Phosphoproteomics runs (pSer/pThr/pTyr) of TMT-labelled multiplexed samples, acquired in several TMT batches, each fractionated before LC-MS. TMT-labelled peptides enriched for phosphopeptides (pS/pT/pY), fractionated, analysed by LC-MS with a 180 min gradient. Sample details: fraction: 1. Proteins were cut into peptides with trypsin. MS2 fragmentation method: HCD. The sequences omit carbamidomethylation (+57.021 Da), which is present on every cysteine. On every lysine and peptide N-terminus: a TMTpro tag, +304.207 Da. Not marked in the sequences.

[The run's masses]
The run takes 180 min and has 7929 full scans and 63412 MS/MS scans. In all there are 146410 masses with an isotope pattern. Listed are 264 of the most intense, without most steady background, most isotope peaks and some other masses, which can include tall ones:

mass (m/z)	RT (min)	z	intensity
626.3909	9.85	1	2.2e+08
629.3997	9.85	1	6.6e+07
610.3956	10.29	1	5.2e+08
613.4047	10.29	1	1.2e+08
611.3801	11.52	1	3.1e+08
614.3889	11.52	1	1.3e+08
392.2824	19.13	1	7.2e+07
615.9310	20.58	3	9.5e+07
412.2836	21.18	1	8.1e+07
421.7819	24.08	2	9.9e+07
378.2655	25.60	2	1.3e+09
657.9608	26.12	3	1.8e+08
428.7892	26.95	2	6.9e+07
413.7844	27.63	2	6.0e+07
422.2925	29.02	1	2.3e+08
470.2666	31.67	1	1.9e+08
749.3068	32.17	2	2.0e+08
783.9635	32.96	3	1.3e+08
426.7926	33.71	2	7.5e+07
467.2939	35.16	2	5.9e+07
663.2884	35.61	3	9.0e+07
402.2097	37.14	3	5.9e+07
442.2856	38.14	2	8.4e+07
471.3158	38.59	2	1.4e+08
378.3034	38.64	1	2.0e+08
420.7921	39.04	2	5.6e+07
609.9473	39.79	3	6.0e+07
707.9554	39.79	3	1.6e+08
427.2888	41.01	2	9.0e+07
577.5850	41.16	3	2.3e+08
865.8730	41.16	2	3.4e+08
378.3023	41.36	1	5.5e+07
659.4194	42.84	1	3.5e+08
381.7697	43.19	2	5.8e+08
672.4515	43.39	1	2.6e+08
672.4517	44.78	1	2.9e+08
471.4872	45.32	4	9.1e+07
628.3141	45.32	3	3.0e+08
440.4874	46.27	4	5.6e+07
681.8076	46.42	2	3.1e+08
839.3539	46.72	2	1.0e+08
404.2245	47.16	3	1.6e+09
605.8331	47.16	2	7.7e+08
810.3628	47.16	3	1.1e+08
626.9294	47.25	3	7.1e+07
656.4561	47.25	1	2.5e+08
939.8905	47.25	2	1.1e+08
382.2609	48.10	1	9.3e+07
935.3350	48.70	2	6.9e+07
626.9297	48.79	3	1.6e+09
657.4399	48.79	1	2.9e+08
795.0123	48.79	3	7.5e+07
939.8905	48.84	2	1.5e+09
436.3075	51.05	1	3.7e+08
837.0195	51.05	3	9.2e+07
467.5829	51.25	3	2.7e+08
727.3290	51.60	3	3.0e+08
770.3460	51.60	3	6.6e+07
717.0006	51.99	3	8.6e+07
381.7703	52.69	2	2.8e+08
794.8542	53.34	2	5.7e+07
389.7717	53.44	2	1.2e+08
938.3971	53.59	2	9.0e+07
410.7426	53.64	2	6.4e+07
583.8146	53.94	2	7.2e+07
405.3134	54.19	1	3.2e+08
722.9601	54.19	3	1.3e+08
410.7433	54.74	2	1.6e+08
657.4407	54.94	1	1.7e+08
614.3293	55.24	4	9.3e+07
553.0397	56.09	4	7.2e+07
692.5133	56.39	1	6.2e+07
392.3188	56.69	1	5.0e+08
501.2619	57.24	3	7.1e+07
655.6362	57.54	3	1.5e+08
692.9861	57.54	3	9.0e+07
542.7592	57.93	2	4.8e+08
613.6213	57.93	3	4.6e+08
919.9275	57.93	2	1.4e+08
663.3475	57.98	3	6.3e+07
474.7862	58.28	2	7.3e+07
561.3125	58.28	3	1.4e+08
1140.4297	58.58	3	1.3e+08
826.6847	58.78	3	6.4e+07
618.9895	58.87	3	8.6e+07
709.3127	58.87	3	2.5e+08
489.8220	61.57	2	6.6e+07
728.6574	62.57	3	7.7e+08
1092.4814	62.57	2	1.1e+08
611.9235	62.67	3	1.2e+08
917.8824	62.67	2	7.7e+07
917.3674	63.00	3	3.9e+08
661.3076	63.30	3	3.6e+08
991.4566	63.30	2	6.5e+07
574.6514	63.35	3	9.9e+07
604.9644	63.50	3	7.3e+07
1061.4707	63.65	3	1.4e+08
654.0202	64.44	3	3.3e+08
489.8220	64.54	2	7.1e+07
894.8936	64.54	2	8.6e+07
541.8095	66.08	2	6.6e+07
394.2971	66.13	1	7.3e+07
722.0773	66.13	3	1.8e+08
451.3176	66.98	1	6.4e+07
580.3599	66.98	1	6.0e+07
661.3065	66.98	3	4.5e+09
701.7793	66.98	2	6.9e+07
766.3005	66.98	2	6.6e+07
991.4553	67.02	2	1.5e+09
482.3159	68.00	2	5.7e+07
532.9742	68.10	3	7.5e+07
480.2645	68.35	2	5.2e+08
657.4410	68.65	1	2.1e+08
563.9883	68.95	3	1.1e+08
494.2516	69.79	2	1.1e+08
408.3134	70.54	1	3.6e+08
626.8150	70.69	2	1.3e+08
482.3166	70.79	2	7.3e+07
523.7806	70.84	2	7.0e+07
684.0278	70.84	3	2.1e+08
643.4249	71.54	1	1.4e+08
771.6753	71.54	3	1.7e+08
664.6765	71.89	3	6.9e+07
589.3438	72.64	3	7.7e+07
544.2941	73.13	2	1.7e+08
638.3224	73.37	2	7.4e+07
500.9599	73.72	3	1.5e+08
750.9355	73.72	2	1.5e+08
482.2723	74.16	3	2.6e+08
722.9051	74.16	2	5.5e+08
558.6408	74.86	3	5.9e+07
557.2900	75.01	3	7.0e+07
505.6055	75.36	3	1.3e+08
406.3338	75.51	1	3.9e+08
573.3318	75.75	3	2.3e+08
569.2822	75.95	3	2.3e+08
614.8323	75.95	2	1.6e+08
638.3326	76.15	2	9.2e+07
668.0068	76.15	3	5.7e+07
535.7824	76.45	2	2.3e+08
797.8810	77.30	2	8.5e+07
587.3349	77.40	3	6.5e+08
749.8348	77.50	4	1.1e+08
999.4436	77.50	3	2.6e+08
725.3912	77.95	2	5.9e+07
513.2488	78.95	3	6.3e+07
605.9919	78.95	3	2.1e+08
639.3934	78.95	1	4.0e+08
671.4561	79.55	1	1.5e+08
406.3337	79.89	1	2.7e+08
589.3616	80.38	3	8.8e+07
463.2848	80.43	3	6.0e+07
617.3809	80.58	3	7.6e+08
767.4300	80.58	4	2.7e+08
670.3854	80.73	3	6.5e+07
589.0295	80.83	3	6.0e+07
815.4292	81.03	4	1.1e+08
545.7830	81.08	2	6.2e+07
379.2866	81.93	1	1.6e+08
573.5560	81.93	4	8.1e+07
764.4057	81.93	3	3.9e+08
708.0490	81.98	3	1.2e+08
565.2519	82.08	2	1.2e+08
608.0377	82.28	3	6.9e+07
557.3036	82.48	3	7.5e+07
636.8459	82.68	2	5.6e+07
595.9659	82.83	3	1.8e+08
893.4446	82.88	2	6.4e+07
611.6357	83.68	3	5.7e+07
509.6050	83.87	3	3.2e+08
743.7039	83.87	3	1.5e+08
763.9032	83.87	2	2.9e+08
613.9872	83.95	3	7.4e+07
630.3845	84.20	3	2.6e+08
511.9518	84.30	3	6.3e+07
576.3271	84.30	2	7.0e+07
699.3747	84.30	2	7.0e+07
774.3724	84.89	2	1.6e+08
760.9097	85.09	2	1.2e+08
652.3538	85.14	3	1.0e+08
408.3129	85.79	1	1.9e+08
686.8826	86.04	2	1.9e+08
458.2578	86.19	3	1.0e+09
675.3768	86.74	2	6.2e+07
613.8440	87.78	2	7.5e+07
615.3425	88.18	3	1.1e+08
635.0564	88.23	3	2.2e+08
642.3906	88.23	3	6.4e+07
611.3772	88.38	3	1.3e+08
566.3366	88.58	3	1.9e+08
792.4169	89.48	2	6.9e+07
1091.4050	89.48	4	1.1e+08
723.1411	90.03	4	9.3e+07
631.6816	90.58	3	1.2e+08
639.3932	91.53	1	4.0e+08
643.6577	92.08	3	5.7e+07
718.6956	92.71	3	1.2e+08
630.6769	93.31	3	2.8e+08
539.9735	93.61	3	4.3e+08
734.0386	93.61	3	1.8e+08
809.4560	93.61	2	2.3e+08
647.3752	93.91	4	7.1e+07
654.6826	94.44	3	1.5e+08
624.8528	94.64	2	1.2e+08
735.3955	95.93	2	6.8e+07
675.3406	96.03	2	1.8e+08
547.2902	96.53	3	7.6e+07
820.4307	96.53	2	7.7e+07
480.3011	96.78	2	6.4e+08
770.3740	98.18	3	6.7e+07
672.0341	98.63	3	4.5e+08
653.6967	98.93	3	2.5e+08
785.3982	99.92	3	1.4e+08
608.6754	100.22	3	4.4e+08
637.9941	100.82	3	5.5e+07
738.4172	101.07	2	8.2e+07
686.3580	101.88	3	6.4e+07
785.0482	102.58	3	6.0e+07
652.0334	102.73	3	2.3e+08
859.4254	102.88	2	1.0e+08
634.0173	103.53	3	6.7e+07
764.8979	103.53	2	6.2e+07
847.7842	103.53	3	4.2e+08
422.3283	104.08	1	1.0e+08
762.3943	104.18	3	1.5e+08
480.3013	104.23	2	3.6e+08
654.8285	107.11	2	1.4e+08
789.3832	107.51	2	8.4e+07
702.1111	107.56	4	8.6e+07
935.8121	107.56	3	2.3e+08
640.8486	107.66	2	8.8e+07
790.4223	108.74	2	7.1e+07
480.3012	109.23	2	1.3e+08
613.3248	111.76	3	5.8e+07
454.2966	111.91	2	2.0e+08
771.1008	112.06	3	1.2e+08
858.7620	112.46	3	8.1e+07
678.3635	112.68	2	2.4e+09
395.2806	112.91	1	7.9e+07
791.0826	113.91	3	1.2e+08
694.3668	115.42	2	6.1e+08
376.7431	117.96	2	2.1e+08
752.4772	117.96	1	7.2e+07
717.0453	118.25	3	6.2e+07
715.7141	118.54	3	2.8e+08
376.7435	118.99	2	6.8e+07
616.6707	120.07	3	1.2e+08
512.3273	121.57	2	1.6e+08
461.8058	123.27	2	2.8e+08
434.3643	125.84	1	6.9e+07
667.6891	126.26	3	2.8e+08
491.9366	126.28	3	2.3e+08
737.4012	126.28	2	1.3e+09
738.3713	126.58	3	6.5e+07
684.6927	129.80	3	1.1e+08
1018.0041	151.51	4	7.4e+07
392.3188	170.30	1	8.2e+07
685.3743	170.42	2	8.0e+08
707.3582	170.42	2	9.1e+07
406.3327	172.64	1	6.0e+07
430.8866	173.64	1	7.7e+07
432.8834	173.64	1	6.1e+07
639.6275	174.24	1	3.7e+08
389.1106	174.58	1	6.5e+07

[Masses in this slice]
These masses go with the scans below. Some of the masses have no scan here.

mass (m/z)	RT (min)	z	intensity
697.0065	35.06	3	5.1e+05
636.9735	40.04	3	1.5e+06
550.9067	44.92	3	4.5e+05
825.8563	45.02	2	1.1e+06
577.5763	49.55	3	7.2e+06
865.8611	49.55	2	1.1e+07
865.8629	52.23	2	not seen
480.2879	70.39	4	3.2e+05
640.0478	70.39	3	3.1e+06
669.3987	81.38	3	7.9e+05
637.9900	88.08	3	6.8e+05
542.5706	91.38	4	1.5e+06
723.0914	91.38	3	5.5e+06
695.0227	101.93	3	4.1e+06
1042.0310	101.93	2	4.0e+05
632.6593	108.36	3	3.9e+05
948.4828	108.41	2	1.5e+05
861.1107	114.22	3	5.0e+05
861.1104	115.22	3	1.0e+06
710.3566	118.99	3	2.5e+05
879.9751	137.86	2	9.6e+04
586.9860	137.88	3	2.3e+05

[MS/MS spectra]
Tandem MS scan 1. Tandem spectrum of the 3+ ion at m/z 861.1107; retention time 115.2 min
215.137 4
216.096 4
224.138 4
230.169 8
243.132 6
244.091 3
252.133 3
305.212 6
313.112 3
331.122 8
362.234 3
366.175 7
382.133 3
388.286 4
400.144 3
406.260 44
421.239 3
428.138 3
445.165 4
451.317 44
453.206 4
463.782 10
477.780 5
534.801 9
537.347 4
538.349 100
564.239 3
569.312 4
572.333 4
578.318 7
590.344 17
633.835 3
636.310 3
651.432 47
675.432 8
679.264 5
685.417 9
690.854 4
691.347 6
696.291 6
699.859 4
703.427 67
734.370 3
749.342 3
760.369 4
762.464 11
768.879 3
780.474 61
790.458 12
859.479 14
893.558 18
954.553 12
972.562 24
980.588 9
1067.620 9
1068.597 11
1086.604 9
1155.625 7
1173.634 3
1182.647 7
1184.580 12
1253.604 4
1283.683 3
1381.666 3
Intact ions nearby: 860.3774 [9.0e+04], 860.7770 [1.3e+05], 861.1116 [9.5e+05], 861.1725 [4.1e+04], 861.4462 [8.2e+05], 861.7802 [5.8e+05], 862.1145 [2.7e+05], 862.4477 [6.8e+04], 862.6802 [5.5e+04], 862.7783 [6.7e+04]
Best match: TPSLSS(+79.97)LNSQDSSIEISK
Chance of being right: 0.98
Also possible: none
Fragment matches: 215.14 internal-IE-CO | 216.10 internal-SQ | 243.13 internal-IE | 244.09 internal-QD | 305.21 intact tag | 313.11 internal-SQD-H2O | 331.12 internal-SQD | 406.26 b1 | 445.17 internal-NSQD | 451.32 y1 | 538.35 y2 | 572.33 b3-H2O | 590.34 b3 | 651.43 y3 | 675.43 a4 | 685.42 b4-H2O | 690.85 y10-NH3 2+ | 703.43 b4 | 762.46 y4-H2O | 780.47 y4 | 790.46 b5 | 859.48 b6-H3PO4 | 893.56 y5 | 972.56 b7-H3PO4 | 980.59 y6 | 1067.62 y7 | 1086.60 b8-H3PO4 | 1173.63 b9-H3PO4 | 1182.65 y8 | 1184.58 b8 | 1253.60 b9-H2O | 1381.67 b10-H2O

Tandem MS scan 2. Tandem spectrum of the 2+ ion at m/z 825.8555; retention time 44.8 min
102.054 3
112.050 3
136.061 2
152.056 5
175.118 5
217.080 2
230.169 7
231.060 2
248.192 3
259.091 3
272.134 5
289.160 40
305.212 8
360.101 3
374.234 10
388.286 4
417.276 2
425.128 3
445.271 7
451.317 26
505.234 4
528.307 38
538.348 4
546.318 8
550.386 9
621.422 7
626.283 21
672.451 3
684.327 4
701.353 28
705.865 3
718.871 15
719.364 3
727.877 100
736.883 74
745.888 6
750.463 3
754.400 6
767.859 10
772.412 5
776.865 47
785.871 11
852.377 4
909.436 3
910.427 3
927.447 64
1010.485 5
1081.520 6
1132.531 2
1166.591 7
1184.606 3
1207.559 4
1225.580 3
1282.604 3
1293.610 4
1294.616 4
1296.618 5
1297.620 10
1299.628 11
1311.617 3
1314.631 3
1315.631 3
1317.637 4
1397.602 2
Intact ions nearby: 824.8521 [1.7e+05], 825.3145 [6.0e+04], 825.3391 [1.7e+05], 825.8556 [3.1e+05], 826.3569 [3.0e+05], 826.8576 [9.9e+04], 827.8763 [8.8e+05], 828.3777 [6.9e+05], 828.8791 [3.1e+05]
Best match: S(+79.97)AT(+79.97)PEPVTDNR
Chance of being right: 0.99
Also possible: none
Fragment matches: 102.05 imm. E | 175.12 y1 | 272.13 y2-NH3 | 289.16 y2 | 305.21 intact tag | 445.27 b2-H3PO4 | 505.23 y4 | 626.28 b3-H3PO4 | 684.33 y6-NH3 | 701.35 y6 | 776.87 p-H3PO4 2+ | 852.38 b5-H3PO4 | 909.44 y8-H2O | 910.43 y8-NH3 | 927.45 y8 | 1010.49 y9-H3PO4 | 1081.52 y10-H3PO4

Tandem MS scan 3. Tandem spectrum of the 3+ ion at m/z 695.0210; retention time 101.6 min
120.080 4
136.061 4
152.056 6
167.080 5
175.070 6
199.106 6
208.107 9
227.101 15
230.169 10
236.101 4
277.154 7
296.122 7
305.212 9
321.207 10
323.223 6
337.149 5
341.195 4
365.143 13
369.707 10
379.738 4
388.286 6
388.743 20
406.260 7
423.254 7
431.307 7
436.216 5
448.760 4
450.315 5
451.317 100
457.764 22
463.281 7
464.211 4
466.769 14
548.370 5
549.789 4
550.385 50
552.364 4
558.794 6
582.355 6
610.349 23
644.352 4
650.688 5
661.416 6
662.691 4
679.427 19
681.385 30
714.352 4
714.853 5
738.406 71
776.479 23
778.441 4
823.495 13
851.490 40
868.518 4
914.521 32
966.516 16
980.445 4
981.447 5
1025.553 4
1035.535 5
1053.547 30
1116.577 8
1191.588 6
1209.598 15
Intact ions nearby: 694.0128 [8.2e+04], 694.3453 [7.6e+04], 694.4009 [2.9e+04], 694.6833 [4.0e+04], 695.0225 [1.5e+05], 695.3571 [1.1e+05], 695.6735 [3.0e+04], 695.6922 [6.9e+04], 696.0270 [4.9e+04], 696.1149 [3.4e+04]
Best match: TGFAGIDSSS(+79.97)PEVK
Chance of being right: 0.98
Also possible: none
Fragment matches: 120.08 imm. F | 175.07 internal-SS | 199.11 internal-PE-CO | 227.10 internal-PE | 305.21 intact tag | 379.74 y4-H2O 2+ | 388.74 y4 2+ | 406.26 b1 | 423.25 y5-H3PO4 2+ | 451.32 y1 | 463.28 b2 | 466.77 y6-H3PO4 2+ | 550.39 y2 | 582.36 a3 | 610.35 b3 | 661.42 y3-H2O | 679.43 y3 | 681.39 b4 | 738.41 b5 | 776.48 y4 | 823.50 a6 | 851.49 b6 | 966.52 b7 | 1025.55 a8 | 1035.54 b8-H2O | 1053.55 b8 | 1209.60 b10-H3PO4

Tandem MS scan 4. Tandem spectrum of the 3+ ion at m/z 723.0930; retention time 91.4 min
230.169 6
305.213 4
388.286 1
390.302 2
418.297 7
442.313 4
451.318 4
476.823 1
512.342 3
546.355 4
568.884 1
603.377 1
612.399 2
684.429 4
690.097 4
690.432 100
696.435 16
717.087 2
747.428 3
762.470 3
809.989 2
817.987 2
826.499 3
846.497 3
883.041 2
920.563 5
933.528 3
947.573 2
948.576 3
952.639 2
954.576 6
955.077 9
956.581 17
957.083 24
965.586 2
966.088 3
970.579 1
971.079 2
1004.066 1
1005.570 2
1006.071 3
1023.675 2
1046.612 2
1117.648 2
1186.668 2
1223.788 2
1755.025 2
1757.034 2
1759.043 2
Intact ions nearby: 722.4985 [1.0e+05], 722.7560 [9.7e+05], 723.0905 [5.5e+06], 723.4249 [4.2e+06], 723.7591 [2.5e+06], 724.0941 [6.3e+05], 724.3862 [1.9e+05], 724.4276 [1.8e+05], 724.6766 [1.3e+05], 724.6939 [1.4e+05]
Best match: LQGSGVSLAS(+79.97)KK
Chance of being right: 0.99
Also possible: none
Fragment matches: 305.21 intact tag | 390.30 a1 | 418.30 b1 | 442.31 y2 2+ | 451.32 y1 | 476.82 y3-H3PO4 2+ | 512.34 y4-H3PO4 2+ | 546.36 b2 | 568.88 y5-H3PO4 2+ | 603.38 b3 | 612.40 y6-H3PO4 2+ | 690.43 p-H3PO4 3+ | 717.09 p-H2O 3+ | 747.43 b5 | 762.47 y10-H3PO4 2+ | 809.99 b11-H3PO4 2+ | 826.50 y11-H3PO4 2+ | 846.50 b6 | 933.53 b7 | 952.64 y3-H3PO4 | 1023.68 y4-H3PO4 | 1046.61 b8 | 1117.65 b9 | 1186.67 b10-H3PO4 | 1223.79 y6-H3PO4

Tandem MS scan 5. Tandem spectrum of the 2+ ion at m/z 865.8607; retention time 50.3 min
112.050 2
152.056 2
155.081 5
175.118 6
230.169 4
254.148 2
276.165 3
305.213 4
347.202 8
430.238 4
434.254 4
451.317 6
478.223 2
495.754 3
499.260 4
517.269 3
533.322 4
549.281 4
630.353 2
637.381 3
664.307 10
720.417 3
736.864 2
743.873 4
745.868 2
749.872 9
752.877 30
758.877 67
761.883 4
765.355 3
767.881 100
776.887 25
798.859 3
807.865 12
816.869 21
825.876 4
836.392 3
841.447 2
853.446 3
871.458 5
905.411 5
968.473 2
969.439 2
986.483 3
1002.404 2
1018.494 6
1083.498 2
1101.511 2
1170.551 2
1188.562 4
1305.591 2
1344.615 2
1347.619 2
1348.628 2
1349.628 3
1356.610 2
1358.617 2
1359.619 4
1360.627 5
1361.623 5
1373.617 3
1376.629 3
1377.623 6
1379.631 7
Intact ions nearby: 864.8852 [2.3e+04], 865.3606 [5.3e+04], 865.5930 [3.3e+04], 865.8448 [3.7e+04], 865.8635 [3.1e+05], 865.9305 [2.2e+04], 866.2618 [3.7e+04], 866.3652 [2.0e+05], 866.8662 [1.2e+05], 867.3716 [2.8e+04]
Best match: EDDTAS(+79.97)IST(+79.97)ATR
Chance of being right: 0.80
Also possible: EDDTAS(+79.97)IS(+79.97)TATR (prob. 0.20)
Fragment matches for the first candidate: 175.12 y1 | 276.17 y2 | 305.21 intact tag | 347.20 y3 | 430.24 y4-H3PO4 | 434.25 b1 | 517.27 y5-H3PO4 | 549.28 b2 | 630.35 y6-H3PO4 | 664.31 b3 | 765.36 b4 | 816.87 p-H3PO4 2+ | 836.39 b5 | 905.41 b6-H3PO4 | 969.44 y9-H3PO4 | 1018.49 b7-H3PO4

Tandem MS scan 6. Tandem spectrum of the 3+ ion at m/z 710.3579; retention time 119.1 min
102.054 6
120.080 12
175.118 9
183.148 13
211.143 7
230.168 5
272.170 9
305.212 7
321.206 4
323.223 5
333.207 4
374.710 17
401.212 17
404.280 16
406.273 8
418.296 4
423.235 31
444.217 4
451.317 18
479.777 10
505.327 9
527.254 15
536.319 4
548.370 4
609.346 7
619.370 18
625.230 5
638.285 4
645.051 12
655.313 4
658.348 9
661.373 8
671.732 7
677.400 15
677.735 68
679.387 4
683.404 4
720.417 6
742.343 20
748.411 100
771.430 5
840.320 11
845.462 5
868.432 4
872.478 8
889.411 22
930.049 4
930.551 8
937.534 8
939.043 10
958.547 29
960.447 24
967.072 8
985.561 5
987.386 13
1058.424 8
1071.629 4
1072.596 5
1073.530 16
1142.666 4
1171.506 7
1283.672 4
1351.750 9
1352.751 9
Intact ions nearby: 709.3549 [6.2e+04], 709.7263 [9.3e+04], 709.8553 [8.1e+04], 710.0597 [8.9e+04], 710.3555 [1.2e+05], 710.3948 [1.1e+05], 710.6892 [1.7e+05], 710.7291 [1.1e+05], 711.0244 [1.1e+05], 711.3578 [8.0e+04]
Best match: VTNEPILAFSQGS(+79.97)PER
Chance of being right: 0.98
Also possible: none
Fragment matches: 102.05 imm. E | 120.08 imm. F | 175.12 y1 | 183.15 internal-PI-CO | 211.14 internal-PI | 305.21 intact tag | 401.21 y3 | 404.28 b1 | 505.33 b2 | 527.25 y5-H3PO4 | 619.37 b3 | 625.23 y5 | 655.31 y6-H3PO4 | 720.42 a4 | 742.34 y7-H3PO4 | 748.41 b4 | 840.32 y7 | 845.46 b5 | 889.41 y8-H3PO4 | 930.55 a6 | 958.55 b6 | 960.45 y9-H3PO4 | 987.39 y8 | 1058.42 y9 | 1071.63 b7 | 1073.53 y10-H3PO4 | 1142.67 b8 | 1171.51 y10 | 1283.67 y12-H3PO4

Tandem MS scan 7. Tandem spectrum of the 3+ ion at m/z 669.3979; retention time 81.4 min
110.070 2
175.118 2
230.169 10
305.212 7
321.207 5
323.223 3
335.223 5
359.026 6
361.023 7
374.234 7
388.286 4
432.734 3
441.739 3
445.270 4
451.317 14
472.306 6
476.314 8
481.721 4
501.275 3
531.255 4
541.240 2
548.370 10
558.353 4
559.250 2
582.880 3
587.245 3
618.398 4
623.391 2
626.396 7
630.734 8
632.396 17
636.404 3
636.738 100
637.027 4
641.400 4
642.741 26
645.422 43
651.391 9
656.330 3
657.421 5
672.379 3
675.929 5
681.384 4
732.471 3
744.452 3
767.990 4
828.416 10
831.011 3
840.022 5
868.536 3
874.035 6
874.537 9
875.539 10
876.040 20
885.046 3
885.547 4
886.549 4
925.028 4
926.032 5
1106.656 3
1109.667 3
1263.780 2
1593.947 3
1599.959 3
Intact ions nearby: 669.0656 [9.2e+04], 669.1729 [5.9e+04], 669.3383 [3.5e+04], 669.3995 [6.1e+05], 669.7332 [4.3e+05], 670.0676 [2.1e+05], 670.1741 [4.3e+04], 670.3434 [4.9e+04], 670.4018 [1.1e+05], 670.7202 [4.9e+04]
Best match: S(+79.97)ALVSSKPPK
Chance of being right: 0.99
Also possible: none
Fragment matches: 305.21 intact tag | 445.27 b2-H3PO4 | 451.32 y1 | 548.37 y2 | 558.35 b3-H3PO4 | 582.88 y5 2+ | 626.40 y6 2+ | 632.40 b7-H3PO4 2+ | 636.74 p-H3PO4 3+ | 645.42 y3 | 656.33 b3 | 657.42 b4-H3PO4 | 672.38 b7-H2O 2+ | 675.93 y7 2+ | 681.38 b7 2+ | 732.47 y8 2+ | 744.45 b5-H3PO4 | 767.99 y9 2+ | 1263.78 b7-H3PO4

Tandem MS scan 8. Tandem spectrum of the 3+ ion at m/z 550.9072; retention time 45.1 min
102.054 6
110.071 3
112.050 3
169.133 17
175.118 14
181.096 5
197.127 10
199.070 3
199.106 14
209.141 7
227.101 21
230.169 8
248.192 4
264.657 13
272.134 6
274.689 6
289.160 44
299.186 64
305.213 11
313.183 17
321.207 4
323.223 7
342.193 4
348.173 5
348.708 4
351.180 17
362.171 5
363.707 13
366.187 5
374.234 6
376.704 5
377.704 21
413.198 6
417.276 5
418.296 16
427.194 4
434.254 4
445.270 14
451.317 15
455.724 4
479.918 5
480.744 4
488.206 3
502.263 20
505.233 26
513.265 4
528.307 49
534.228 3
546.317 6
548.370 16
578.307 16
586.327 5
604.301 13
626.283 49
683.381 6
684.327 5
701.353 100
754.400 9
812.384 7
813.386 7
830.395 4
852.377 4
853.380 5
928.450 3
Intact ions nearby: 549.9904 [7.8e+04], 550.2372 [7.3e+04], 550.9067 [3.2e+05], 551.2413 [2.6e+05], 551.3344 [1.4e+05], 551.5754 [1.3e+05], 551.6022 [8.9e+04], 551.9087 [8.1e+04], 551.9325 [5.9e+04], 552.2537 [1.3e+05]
The same neutral mass as scan 2, in a different charge state and at about the same time. Shared peaks include that scan's y1, y2, y4 and y6.
Best match: S(+79.97)AT(+79.97)PEPVTDNR
Chance of being right: 0.98
Also possible: none
Fragment matches: 102.05 imm. E | 175.12 y1 | 272.13 y2-NH3 | 289.16 y2 | 305.21 intact tag | 351.18 y6 2+ | 413.20 internal-PVTD | 445.27 b2-H3PO4 | 488.21 y4-NH3 | 505.23 y4 | 604.30 y5 | 626.28 b3-H3PO4 | 684.33 y6-NH3 | 701.35 y6 | 812.38 y7-H2O | 830.40 y7 | 852.38 b5-H3PO4

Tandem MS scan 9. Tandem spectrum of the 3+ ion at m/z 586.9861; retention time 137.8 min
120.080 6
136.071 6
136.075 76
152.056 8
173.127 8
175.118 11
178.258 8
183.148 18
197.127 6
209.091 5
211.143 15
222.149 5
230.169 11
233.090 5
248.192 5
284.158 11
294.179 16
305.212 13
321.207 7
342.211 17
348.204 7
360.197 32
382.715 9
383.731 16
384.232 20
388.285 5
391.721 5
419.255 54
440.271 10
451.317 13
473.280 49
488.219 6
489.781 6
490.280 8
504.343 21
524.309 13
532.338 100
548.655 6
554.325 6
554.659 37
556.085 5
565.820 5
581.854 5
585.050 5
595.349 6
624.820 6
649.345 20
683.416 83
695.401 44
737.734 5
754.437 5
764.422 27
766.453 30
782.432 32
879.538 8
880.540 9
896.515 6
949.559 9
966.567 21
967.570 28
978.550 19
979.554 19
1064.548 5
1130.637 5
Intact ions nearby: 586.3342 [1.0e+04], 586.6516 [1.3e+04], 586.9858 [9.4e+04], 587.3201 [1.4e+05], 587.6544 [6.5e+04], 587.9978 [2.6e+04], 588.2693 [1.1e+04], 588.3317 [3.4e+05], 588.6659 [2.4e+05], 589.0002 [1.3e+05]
Best match: NIYSLT(+79.97)PLLGQR
Chance of being right: 0.99
Also possible: none
Fragment matches: 136.08 imm. Y | 175.12 y1 | 183.15 internal-PL-CO | 211.14 internal-PL | 305.21 intact tag | 342.21 y6 2+ | 360.20 y3 | 383.73 y7-H3PO4 2+ | 419.26 b1 | 440.27 y8-H3PO4 2+ | 473.28 y4 | 504.34 a2 | 532.34 b2 | 554.33 p-H3PO4 3+ | 683.42 y6 | 695.40 b3 | 754.44 a4 | 764.42 b4-H2O | 766.45 y7-H3PO4 | 782.43 b4 | 879.54 y8-H3PO4 | 880.54 y8-H3PO4 M+1 | 966.57 y9-H3PO4 | 978.55 b6-H3PO4 | 979.55 b6-H3PO4 M+1 | 1064.55 y9

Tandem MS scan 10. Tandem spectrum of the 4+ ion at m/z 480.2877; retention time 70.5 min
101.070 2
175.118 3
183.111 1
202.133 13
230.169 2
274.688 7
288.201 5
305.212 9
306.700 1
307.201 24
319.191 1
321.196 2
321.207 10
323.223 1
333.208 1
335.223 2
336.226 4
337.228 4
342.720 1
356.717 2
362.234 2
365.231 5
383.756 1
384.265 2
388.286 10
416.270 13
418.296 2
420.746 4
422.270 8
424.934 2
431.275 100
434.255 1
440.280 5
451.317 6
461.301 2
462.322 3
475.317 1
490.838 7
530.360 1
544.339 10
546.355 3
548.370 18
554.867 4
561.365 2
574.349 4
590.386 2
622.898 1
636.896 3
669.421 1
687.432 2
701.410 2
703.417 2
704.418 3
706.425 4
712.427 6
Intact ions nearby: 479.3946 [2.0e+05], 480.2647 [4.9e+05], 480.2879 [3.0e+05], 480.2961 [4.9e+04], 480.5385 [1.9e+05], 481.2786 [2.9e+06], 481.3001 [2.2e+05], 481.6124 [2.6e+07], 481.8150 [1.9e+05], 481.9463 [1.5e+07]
Best match: GLS(+79.97)PAQKPK
Chance of being right: 0.99
Also possible: none
Fragment matches: 101.07 imm. Q | 274.69 y2 2+ | 305.21 intact tag | 362.23 b1 | 451.32 y1 | 475.32 b2 | 490.84 y3 2+ | 530.36 y2-H2O | 544.34 b3-H3PO4 | 546.36 y4-NH3 2+ | 548.37 y2 | 554.87 y4 2+ | 590.39 y5 2+ | 636.90 b7-H3PO4 2+ | 712.43 b5-H3PO4

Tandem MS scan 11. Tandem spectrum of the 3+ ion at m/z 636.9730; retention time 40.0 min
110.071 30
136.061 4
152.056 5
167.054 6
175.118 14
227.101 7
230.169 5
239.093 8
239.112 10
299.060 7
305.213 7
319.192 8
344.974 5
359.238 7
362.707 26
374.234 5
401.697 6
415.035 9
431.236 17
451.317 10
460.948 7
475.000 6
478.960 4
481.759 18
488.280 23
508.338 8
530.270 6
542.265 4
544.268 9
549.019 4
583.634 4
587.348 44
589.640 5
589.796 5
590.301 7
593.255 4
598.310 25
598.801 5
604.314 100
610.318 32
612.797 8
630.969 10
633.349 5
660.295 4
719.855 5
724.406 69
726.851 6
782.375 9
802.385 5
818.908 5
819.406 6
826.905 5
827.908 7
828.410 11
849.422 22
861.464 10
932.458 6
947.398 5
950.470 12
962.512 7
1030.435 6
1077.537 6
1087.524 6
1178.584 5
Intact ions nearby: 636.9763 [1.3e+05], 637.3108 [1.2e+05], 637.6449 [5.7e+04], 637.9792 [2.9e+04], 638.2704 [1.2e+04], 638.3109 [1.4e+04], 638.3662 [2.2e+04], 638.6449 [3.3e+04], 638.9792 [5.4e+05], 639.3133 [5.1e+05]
Best match: S(+79.97)TSATDTHHVELAR
Chance of being right: 0.90
Also possible: none
Fragment matches: 110.07 imm. H | 175.12 y1 | 239.11 internal-TH | 305.21 intact tag | 359.24 y3 | 362.71 y6 2+ | 431.24 y7 2+ | 481.76 y8 2+ | 488.28 y4 | 530.27 y9-H2O 2+ | 544.27 b8-H3PO4 2+ | 587.35 y5 | 589.80 y10 2+ | 590.30 y10 2+ M+1 | 593.26 b8 2+ | 604.31 p-H3PO4 3+ | 612.80 b9-H3PO4 2+ | 630.97 p-H2O 3+ | 633.35 b4-H3PO4 | 660.30 b3 | 724.41 y6 | 726.85 b11-H3PO4 2+ | 818.91 b13-H3PO4 2+ | 819.41 b13-H3PO4 2+ M+1 | 849.42 b6-H3PO4 | 861.46 y7 | 947.40 b6 | 950.47 b7-H3PO4 | 962.51 y8 | 1030.44 b7-H2O | 1077.54 y9 | 1087.52 b8-H3PO4 | 1178.58 y10

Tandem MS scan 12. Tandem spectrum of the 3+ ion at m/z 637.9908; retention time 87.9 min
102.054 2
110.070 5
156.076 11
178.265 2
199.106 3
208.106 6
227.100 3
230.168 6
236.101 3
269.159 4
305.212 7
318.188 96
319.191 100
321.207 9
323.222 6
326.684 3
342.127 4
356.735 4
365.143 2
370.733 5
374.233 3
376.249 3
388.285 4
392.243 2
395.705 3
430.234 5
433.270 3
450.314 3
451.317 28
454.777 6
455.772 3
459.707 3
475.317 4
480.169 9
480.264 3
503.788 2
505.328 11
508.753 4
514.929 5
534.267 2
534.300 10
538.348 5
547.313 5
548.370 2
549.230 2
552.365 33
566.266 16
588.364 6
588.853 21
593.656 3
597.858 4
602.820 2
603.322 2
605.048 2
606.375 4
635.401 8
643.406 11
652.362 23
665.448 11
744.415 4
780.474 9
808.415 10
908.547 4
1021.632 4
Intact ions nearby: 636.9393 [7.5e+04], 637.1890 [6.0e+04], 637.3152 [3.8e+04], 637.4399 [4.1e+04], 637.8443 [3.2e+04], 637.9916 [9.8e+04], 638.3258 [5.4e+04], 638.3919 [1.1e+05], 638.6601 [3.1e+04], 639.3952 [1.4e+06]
Best match: SLM(+15.99)SS(+79.97)PEDLTK
Chance of being right: 0.85
Also possible: SLM(+15.99)S(+79.97)SPEDLTK (prob. 0.15)
Fragment matches for the first candidate: 102.05 imm. E | 305.21 intact tag | 342.13 internal-PED | 392.24 b1 | 451.32 y1 | 503.79 y6 2+ | 505.33 b2 | 552.37 y2 | 588.36 b3-CH4SO | 652.36 b3 | 665.45 y3 | 780.47 y4 | 808.42 b5-H3PO4

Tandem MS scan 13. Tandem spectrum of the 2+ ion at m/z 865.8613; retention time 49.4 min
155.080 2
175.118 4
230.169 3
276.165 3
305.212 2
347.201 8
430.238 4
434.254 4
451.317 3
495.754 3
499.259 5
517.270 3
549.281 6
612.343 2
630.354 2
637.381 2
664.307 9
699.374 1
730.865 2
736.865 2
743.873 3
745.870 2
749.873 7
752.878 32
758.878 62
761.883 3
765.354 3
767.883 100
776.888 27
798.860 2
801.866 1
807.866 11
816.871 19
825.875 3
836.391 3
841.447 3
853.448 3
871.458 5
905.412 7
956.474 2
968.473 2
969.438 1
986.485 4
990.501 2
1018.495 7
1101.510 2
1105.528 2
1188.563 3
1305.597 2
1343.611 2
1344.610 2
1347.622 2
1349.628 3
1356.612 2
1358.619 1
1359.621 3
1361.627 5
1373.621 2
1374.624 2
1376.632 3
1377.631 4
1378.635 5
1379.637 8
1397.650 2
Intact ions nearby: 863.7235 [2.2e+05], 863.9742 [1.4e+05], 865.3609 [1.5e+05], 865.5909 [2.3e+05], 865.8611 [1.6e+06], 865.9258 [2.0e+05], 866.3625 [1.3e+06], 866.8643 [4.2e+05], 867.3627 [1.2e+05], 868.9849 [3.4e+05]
Best match: EDDTAS(+79.97)IST(+79.97)ATR
Chance of being right: 0.95
Also possible: none
Fragment matches: 175.12 y1 | 276.17 y2 | 305.21 intact tag | 347.20 y3 | 430.24 y4-H3PO4 | 434.25 b1 | 517.27 y5-H3PO4 | 549.28 b2 | 630.35 y6-H3PO4 | 664.31 b3 | 765.35 b4 | 816.87 p-H3PO4 2+ | 836.39 b5 | 905.41 b6-H3PO4 | 969.44 y9-H3PO4 | 1018.50 b7-H3PO4 | 1105.53 b8-H3PO4

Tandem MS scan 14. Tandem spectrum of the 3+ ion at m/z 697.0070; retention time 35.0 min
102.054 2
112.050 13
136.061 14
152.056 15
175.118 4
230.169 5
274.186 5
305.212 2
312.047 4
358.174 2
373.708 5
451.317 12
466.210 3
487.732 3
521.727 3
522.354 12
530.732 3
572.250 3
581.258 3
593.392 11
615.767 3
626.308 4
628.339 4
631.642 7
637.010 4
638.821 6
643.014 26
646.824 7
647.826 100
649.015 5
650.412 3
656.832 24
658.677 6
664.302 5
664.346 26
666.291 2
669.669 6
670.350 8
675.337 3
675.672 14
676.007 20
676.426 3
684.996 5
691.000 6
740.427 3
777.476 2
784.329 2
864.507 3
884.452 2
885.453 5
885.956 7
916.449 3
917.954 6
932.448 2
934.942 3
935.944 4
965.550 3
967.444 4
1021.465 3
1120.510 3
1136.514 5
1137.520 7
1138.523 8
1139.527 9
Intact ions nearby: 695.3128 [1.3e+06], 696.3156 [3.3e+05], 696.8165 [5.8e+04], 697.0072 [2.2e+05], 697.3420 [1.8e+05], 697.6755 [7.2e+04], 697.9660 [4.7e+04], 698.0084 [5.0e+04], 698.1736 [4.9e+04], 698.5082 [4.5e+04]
Best match: SRS(+79.97)ESETSTM(+15.99)AAK
Chance of being right: 0.50
Also possible: S(+79.97)RSESETSTM(+15.99)AAK (prob. 0.45)
Fragment matches for the first candidate: 102.05 imm. E | 305.21 intact tag | 358.17 b3 2+ | 373.71 b4-H3PO4 2+ | 451.32 y1 | 466.21 b5 2+ | 521.73 b6-H2O 2+ | 522.35 y2 | 530.73 b6 2+ | 572.25 b7-H2O 2+ | 581.26 b7 2+ | 593.39 y3 | 615.77 b8-H2O 2+ | 626.31 b9-H3PO4 2+ | 664.35 p-H3PO4 3+ | 666.29 b9-H2O 2+ | 675.67 p-CH4SO 3+ | 676.01 p-CH4SO 3+ M+1 | 676.43 y4-CH4SO | 691.00 p-H2O 3+ | 740.43 y4 | 777.48 y5-CH4SO | 784.33 b11 2+ | 864.51 y6-CH4SO | 965.55 y7-CH4SO

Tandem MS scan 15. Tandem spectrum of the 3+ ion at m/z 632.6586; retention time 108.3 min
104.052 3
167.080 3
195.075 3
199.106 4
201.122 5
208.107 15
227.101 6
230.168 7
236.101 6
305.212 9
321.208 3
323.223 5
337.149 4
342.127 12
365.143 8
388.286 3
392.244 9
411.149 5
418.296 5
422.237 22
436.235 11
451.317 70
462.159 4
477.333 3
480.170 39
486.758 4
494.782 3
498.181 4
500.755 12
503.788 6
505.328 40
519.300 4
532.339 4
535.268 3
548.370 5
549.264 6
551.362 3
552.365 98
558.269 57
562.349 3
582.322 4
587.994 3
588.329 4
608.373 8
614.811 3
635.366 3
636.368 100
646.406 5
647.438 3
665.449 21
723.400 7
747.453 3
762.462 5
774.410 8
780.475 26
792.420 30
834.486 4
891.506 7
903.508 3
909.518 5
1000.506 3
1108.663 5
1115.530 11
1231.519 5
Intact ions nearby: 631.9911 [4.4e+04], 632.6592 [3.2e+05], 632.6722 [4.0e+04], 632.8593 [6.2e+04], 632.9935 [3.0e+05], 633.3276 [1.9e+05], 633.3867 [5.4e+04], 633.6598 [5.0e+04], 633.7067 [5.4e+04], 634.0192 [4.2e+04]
Compared with scan 12, this peptide measures about 16.00 Da lighter. Shared peaks include that scan's b1, b2, y1, y2, y3, y4 and y6 2+. Moved by the same mass: that scan's b3 to 636.37.
Best match: SLMSS(+79.97)PEDLTK
Chance of being right: 0.99
Also possible: none
Fragment matches: 104.05 imm. M | 199.11 internal-PE-CO | 227.10 internal-PE | 305.21 intact tag | 342.13 internal-PED | 392.24 b1 | 451.32 y1 | 477.33 a2 | 494.78 y6-H2O 2+ | 503.79 y6 2+ | 505.33 b2 | 552.37 y2 | 608.37 a3 | 636.37 b3 | 647.44 y3-H2O | 665.45 y3 | 723.40 b4 | 762.46 y4-H2O | 780.48 y4 | 792.42 b5-H3PO4 | 891.51 y5-H2O | 909.52 y5 | 1231.52 b8

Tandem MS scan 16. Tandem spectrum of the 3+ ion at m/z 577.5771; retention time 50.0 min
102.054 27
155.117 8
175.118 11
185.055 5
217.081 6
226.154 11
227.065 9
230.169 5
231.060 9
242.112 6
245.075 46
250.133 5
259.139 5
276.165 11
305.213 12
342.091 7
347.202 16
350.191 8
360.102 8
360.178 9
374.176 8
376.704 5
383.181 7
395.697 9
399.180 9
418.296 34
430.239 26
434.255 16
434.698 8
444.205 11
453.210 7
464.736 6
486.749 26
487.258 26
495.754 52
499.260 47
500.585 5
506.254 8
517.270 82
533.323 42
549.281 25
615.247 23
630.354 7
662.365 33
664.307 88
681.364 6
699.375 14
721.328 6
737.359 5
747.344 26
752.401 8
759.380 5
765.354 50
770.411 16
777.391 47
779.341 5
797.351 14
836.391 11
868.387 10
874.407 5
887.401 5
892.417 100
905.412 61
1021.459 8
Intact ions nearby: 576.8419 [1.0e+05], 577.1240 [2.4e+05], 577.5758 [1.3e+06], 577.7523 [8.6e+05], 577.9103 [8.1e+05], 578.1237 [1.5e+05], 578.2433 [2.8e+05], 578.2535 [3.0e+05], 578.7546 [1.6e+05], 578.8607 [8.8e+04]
Same neutral mass as scan 13, at another charge. Shared peaks include scan 13's b1, b2, b3, b4, b5, y1, y2 and y3.
Best match: EDDTAS(+79.97)IST(+79.97)ATR
Chance of being right: 0.95
Also possible: EDDTAS(+79.97)IS(+79.97)TATR (prob. 0.05)
Fragment matches for the first candidate: 102.05 imm. E | 175.12 y1 | 217.08 internal-DT | 231.06 internal-DD | 259.14 y2-NH3 | 276.17 y2 | 305.21 intact tag | 347.20 y3 | 399.18 y7-H3PO4 2+ | 430.24 y4-H3PO4 | 434.26 b1 | 434.70 y8-H3PO4 2+ | 517.27 y5-H3PO4 | 549.28 b2 | 615.25 y5 | 630.35 y6-H3PO4 | 664.31 b3 | 737.36 a4 | 747.34 b4-H2O | 765.35 b4 | 797.35 y7-H3PO4 | 836.39 b5 | 868.39 y8-H3PO4 | 905.41 b6-H3PO4

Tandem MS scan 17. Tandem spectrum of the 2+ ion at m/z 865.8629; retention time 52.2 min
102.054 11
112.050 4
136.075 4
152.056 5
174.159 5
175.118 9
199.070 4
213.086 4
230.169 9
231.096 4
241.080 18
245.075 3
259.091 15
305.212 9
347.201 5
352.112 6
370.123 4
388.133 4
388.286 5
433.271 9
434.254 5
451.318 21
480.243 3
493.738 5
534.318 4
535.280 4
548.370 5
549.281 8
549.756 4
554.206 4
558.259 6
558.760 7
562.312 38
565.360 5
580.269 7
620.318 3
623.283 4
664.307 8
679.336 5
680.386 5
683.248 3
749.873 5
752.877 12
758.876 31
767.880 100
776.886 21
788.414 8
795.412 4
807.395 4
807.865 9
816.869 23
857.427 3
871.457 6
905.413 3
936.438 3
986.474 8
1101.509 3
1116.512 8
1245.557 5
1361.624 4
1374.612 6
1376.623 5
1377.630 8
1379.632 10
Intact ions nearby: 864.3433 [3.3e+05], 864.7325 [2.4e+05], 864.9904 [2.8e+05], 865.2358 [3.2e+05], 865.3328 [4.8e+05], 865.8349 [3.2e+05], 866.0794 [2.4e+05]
Best match: EDDT(+79.97)AS(+79.97)ISTATR
Chance of being right: 0.30
Also possible: EDDT(+79.97)ASIS(+79.97)TATR (prob. 0.20); EDDT(+79.97)ASIST(+79.97)ATR (prob. 0.15)
Fragment matches for the first candidate: 102.05 imm. E | 175.12 y1 | 305.21 intact tag | 347.20 y3 | 434.25 b1 | 535.28 y5 | 549.28 b2 | 664.31 b3 | 788.41 y8-H3PO4 | 816.87 p-H3PO4 2+

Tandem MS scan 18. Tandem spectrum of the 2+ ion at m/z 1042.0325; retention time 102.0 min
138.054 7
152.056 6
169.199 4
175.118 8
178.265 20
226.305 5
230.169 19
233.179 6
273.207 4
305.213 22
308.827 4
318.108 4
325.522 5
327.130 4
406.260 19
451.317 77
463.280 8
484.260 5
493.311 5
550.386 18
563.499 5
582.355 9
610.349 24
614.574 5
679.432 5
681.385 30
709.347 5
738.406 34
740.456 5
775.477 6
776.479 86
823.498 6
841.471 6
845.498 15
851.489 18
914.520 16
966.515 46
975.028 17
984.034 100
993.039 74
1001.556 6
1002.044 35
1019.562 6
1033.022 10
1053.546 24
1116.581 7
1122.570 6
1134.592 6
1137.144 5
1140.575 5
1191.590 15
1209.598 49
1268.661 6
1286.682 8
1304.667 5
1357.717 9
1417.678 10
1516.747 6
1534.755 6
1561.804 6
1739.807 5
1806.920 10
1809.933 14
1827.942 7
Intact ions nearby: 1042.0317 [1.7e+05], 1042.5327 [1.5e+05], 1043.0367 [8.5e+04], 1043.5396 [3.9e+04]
Same neutral mass as scan 3, at another charge and at about the same time. Shared peaks include that scan's b5, b6, b7, b8, y1, y2, y3 and y4.
Best match: TGFAGIDSSS(+79.97)PEVK
Chance of being right: 0.98
Also possible: none
Fragment matches: 305.21 intact tag | 406.26 b1 | 451.32 y1 | 463.28 b2 | 550.39 y2 | 582.36 a3 | 610.35 b3 | 679.43 y3 | 681.39 b4 | 738.41 b5 | 776.48 y4 | 823.50 a6 | 845.50 y5-H3PO4 | 851.49 b6 | 966.52 b7 | 993.04 p-H3PO4 2+ | 1019.56 y7-H3PO4 | 1033.02 p-H2O 2+ | 1053.55 b8 | 1122.57 b9-H2O | 1134.59 y8-H3PO4 | 1140.58 b9 | 1209.60 b10-H3PO4 | 1534.76 b13-H3PO4

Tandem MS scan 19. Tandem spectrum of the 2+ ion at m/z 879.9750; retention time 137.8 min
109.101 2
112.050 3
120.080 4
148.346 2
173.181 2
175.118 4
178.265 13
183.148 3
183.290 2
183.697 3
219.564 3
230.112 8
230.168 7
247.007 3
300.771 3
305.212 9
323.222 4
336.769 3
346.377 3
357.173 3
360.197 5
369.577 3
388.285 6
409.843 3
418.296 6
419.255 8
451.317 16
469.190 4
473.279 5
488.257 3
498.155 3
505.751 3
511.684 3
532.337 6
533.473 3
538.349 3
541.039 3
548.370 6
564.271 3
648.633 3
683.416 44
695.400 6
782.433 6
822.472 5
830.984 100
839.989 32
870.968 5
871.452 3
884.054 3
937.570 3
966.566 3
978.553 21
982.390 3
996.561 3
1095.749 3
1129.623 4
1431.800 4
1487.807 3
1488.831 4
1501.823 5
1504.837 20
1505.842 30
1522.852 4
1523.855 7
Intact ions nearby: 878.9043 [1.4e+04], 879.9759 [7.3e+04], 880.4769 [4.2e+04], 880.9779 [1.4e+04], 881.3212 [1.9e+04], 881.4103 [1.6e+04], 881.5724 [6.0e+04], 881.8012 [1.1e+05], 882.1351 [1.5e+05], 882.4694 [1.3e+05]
The same neutral mass as scan 9, at another charge and at about the same time. Recurring here: that scan's b1, b2, b3, b4, y1, y3, y4 and y6.
Best match: NIYSLT(+79.97)PLLGQR
Chance of being right: 0.98
Also possible: none
Fragment matches: 175.12 y1 | 305.21 intact tag | 360.20 y3 | 419.26 b1 | 473.28 y4 | 532.34 b2 | 683.42 y6 | 695.40 b3 | 782.43 b4 | 830.98 p-H3PO4 2+ | 870.97 p-H2O 2+ | 871.45 p-NH3 2+ | 966.57 y9-H3PO4 | 978.55 b6-H3PO4 | 1129.62 y10-H3PO4

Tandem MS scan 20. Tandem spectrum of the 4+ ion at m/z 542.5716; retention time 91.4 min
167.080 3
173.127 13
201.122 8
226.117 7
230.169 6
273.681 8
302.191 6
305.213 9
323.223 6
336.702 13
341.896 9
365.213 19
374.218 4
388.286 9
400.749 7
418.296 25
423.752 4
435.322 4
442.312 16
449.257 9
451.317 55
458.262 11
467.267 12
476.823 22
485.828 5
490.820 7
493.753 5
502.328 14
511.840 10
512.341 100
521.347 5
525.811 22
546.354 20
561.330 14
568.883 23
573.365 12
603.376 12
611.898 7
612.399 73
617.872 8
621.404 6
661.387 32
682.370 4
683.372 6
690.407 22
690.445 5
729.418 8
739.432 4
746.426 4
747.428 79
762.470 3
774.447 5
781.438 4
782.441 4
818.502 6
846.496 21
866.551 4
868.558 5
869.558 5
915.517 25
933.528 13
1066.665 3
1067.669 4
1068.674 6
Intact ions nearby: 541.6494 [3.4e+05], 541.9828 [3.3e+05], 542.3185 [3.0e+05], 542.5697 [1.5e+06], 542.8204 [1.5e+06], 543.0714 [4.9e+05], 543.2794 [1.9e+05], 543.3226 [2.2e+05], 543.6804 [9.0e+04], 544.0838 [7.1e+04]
The same neutral mass as scan 4, in a different charge state and at about the same time. The peaks in common include that scan's b1, b2, b3, b5, b6, b7, y1 and y2 2+.
Best match: LQGSGVSLAS(+79.97)KK
Chance of being right: 0.99
Also possible: none
Fragment matches: 173.13 internal-SL-CO | 201.12 internal-SL | 305.21 intact tag | 418.30 b1 | 442.31 y2 2+ | 451.32 y1 | 476.82 y3-H3PO4 2+ | 512.34 y4-H3PO4 2+ | 525.81 y3 2+ | 546.35 b2 | 561.33 y4 2+ | 568.88 y5-H3PO4 2+ | 603.38 b3 | 612.40 y6-H3PO4 2+ | 617.87 y5 2+ | 661.39 y6 2+ | 690.41 b4 | 690.45 y8-H3PO4 2+ | 729.42 b5-H2O | 739.43 y8 2+ | 747.43 b5 | 762.47 y10-H3PO4 2+ | 818.50 a6 | 846.50 b6 | 915.52 b7-H2O | 933.53 b7

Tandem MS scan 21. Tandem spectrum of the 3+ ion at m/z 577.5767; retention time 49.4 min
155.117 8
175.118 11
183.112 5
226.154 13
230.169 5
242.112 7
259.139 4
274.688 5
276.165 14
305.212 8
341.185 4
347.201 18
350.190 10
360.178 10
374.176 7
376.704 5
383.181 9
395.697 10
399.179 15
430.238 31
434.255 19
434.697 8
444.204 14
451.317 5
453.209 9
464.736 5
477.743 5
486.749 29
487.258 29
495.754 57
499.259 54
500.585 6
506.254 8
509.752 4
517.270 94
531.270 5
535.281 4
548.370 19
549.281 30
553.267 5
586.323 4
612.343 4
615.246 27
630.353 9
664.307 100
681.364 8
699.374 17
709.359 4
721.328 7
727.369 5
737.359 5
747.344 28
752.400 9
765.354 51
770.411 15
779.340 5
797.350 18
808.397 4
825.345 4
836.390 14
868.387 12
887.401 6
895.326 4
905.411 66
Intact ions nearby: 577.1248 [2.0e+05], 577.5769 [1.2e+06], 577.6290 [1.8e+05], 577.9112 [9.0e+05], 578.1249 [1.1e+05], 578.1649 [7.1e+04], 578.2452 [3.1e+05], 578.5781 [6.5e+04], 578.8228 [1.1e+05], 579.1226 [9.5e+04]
Same neutral mass as scan 13, in a different charge state and at about the same time. The peaks in common include scan 13's b1, b2, b3, b4, b5, y1, y2 and y3.
Best match: EDDTAS(+79.97)IST(+79.97)ATR
Chance of being right: 0.95
Also possible: none
Fragment matches: 175.12 y1 | 259.14 y2-NH3 | 276.17 y2 | 305.21 intact tag | 347.20 y3 | 399.18 y7-H3PO4 2+ | 430.24 y4-H3PO4 | 434.26 b1 | 434.70 y8-H3PO4 2+ | 517.27 y5-H3PO4 | 531.27 b2-H2O | 549.28 b2 | 615.25 y5 | 630.35 y6-H3PO4 | 664.31 b3 | 737.36 a4 | 747.34 b4-H2O | 765.35 b4 | 797.35 y7-H3PO4 | 808.40 a5 | 836.39 b5 | 868.39 y8-H3PO4 | 895.33 y7 | 905.41 b6-H3PO4

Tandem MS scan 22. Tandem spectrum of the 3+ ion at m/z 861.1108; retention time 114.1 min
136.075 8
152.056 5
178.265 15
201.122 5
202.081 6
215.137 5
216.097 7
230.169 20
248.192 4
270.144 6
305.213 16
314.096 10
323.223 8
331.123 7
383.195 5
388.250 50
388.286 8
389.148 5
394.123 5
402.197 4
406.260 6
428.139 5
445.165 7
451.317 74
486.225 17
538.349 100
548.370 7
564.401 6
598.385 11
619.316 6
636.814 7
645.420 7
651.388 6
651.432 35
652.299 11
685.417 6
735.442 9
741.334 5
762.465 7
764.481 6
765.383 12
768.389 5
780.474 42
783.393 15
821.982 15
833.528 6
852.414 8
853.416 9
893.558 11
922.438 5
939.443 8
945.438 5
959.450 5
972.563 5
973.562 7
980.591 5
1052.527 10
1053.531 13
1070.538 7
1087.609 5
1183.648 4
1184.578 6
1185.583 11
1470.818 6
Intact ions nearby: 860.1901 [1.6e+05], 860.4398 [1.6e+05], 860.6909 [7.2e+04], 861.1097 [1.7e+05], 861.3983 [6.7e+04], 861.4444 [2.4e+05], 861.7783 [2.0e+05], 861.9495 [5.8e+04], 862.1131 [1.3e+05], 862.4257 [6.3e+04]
The same precursor as scan 1. A modification may sit on another residue here, which would move the fragments between the two sites. Shared peaks include scan 1's b8, y1, y2, y3, y4, y5 and y6.
Best match: T(+79.97)PSLSSLNSQDSSIEISK
Chance of being right: 0.98
Also possible: none
Fragment matches: 201.12 internal-SL | 202.08 internal-NS | 216.10 internal-SQ | 305.21 intact tag | 331.12 internal-SQD | 402.20 internal-SSLN | 445.17 internal-NSQD | 451.32 y1 | 486.23 b1 | 538.35 y2 | 651.43 y3 | 652.30 b3-H2O | 685.42 b4-H3PO4 | 762.47 y4-H2O | 765.38 b4-H2O | 780.47 y4 | 783.39 b4 | 852.41 b5-H2O | 893.56 y5 | 939.44 b6-H2O | 972.56 b7-H3PO4 | 980.59 y6 | 1052.53 b7-H2O | 1070.54 b7 | 1184.58 b8

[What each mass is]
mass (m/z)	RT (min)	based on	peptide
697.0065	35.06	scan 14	SRS(+79.97)ESETSTM(+15.99)AAK (site uncertain)
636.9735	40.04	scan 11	S(+79.97)TSATDTHHVELAR
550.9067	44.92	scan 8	S(+79.97)AT(+79.97)PEPVTDNR
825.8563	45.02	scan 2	S(+79.97)AT(+79.97)PEPVTDNR
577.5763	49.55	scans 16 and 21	EDDTAS(+79.97)IST(+79.97)ATR
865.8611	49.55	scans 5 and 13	EDDTAS(+79.97)IST(+79.97)ATR
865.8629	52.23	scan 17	EDDT(+79.97)AS(+79.97)ISTATR (only a guess)
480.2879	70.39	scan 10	GLS(+79.97)PAQKPK
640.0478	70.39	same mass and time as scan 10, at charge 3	GLS(+79.97)PAQKPK
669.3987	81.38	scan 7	S(+79.97)ALVSSKPPK
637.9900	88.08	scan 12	SLM(+15.99)SS(+79.97)PEDLTK (site uncertain)
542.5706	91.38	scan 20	LQGSGVSLAS(+79.97)KK
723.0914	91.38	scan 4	LQGSGVSLAS(+79.97)KK
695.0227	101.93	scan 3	TGFAGIDSSS(+79.97)PEVK
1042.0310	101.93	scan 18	TGFAGIDSSS(+79.97)PEVK
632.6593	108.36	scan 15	SLMSS(+79.97)PEDLTK
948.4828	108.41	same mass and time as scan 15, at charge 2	SLMSS(+79.97)PEDLTK
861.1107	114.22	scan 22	T(+79.97)PSLSSLNSQDSSIEISK
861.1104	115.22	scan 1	TPSLSS(+79.97)LNSQDSSIEISK
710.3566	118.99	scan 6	VTNEPILAFSQGS(+79.97)PER
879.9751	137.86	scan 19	NIYSLT(+79.97)PLLGQR
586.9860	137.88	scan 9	NIYSLT(+79.97)PLLGQR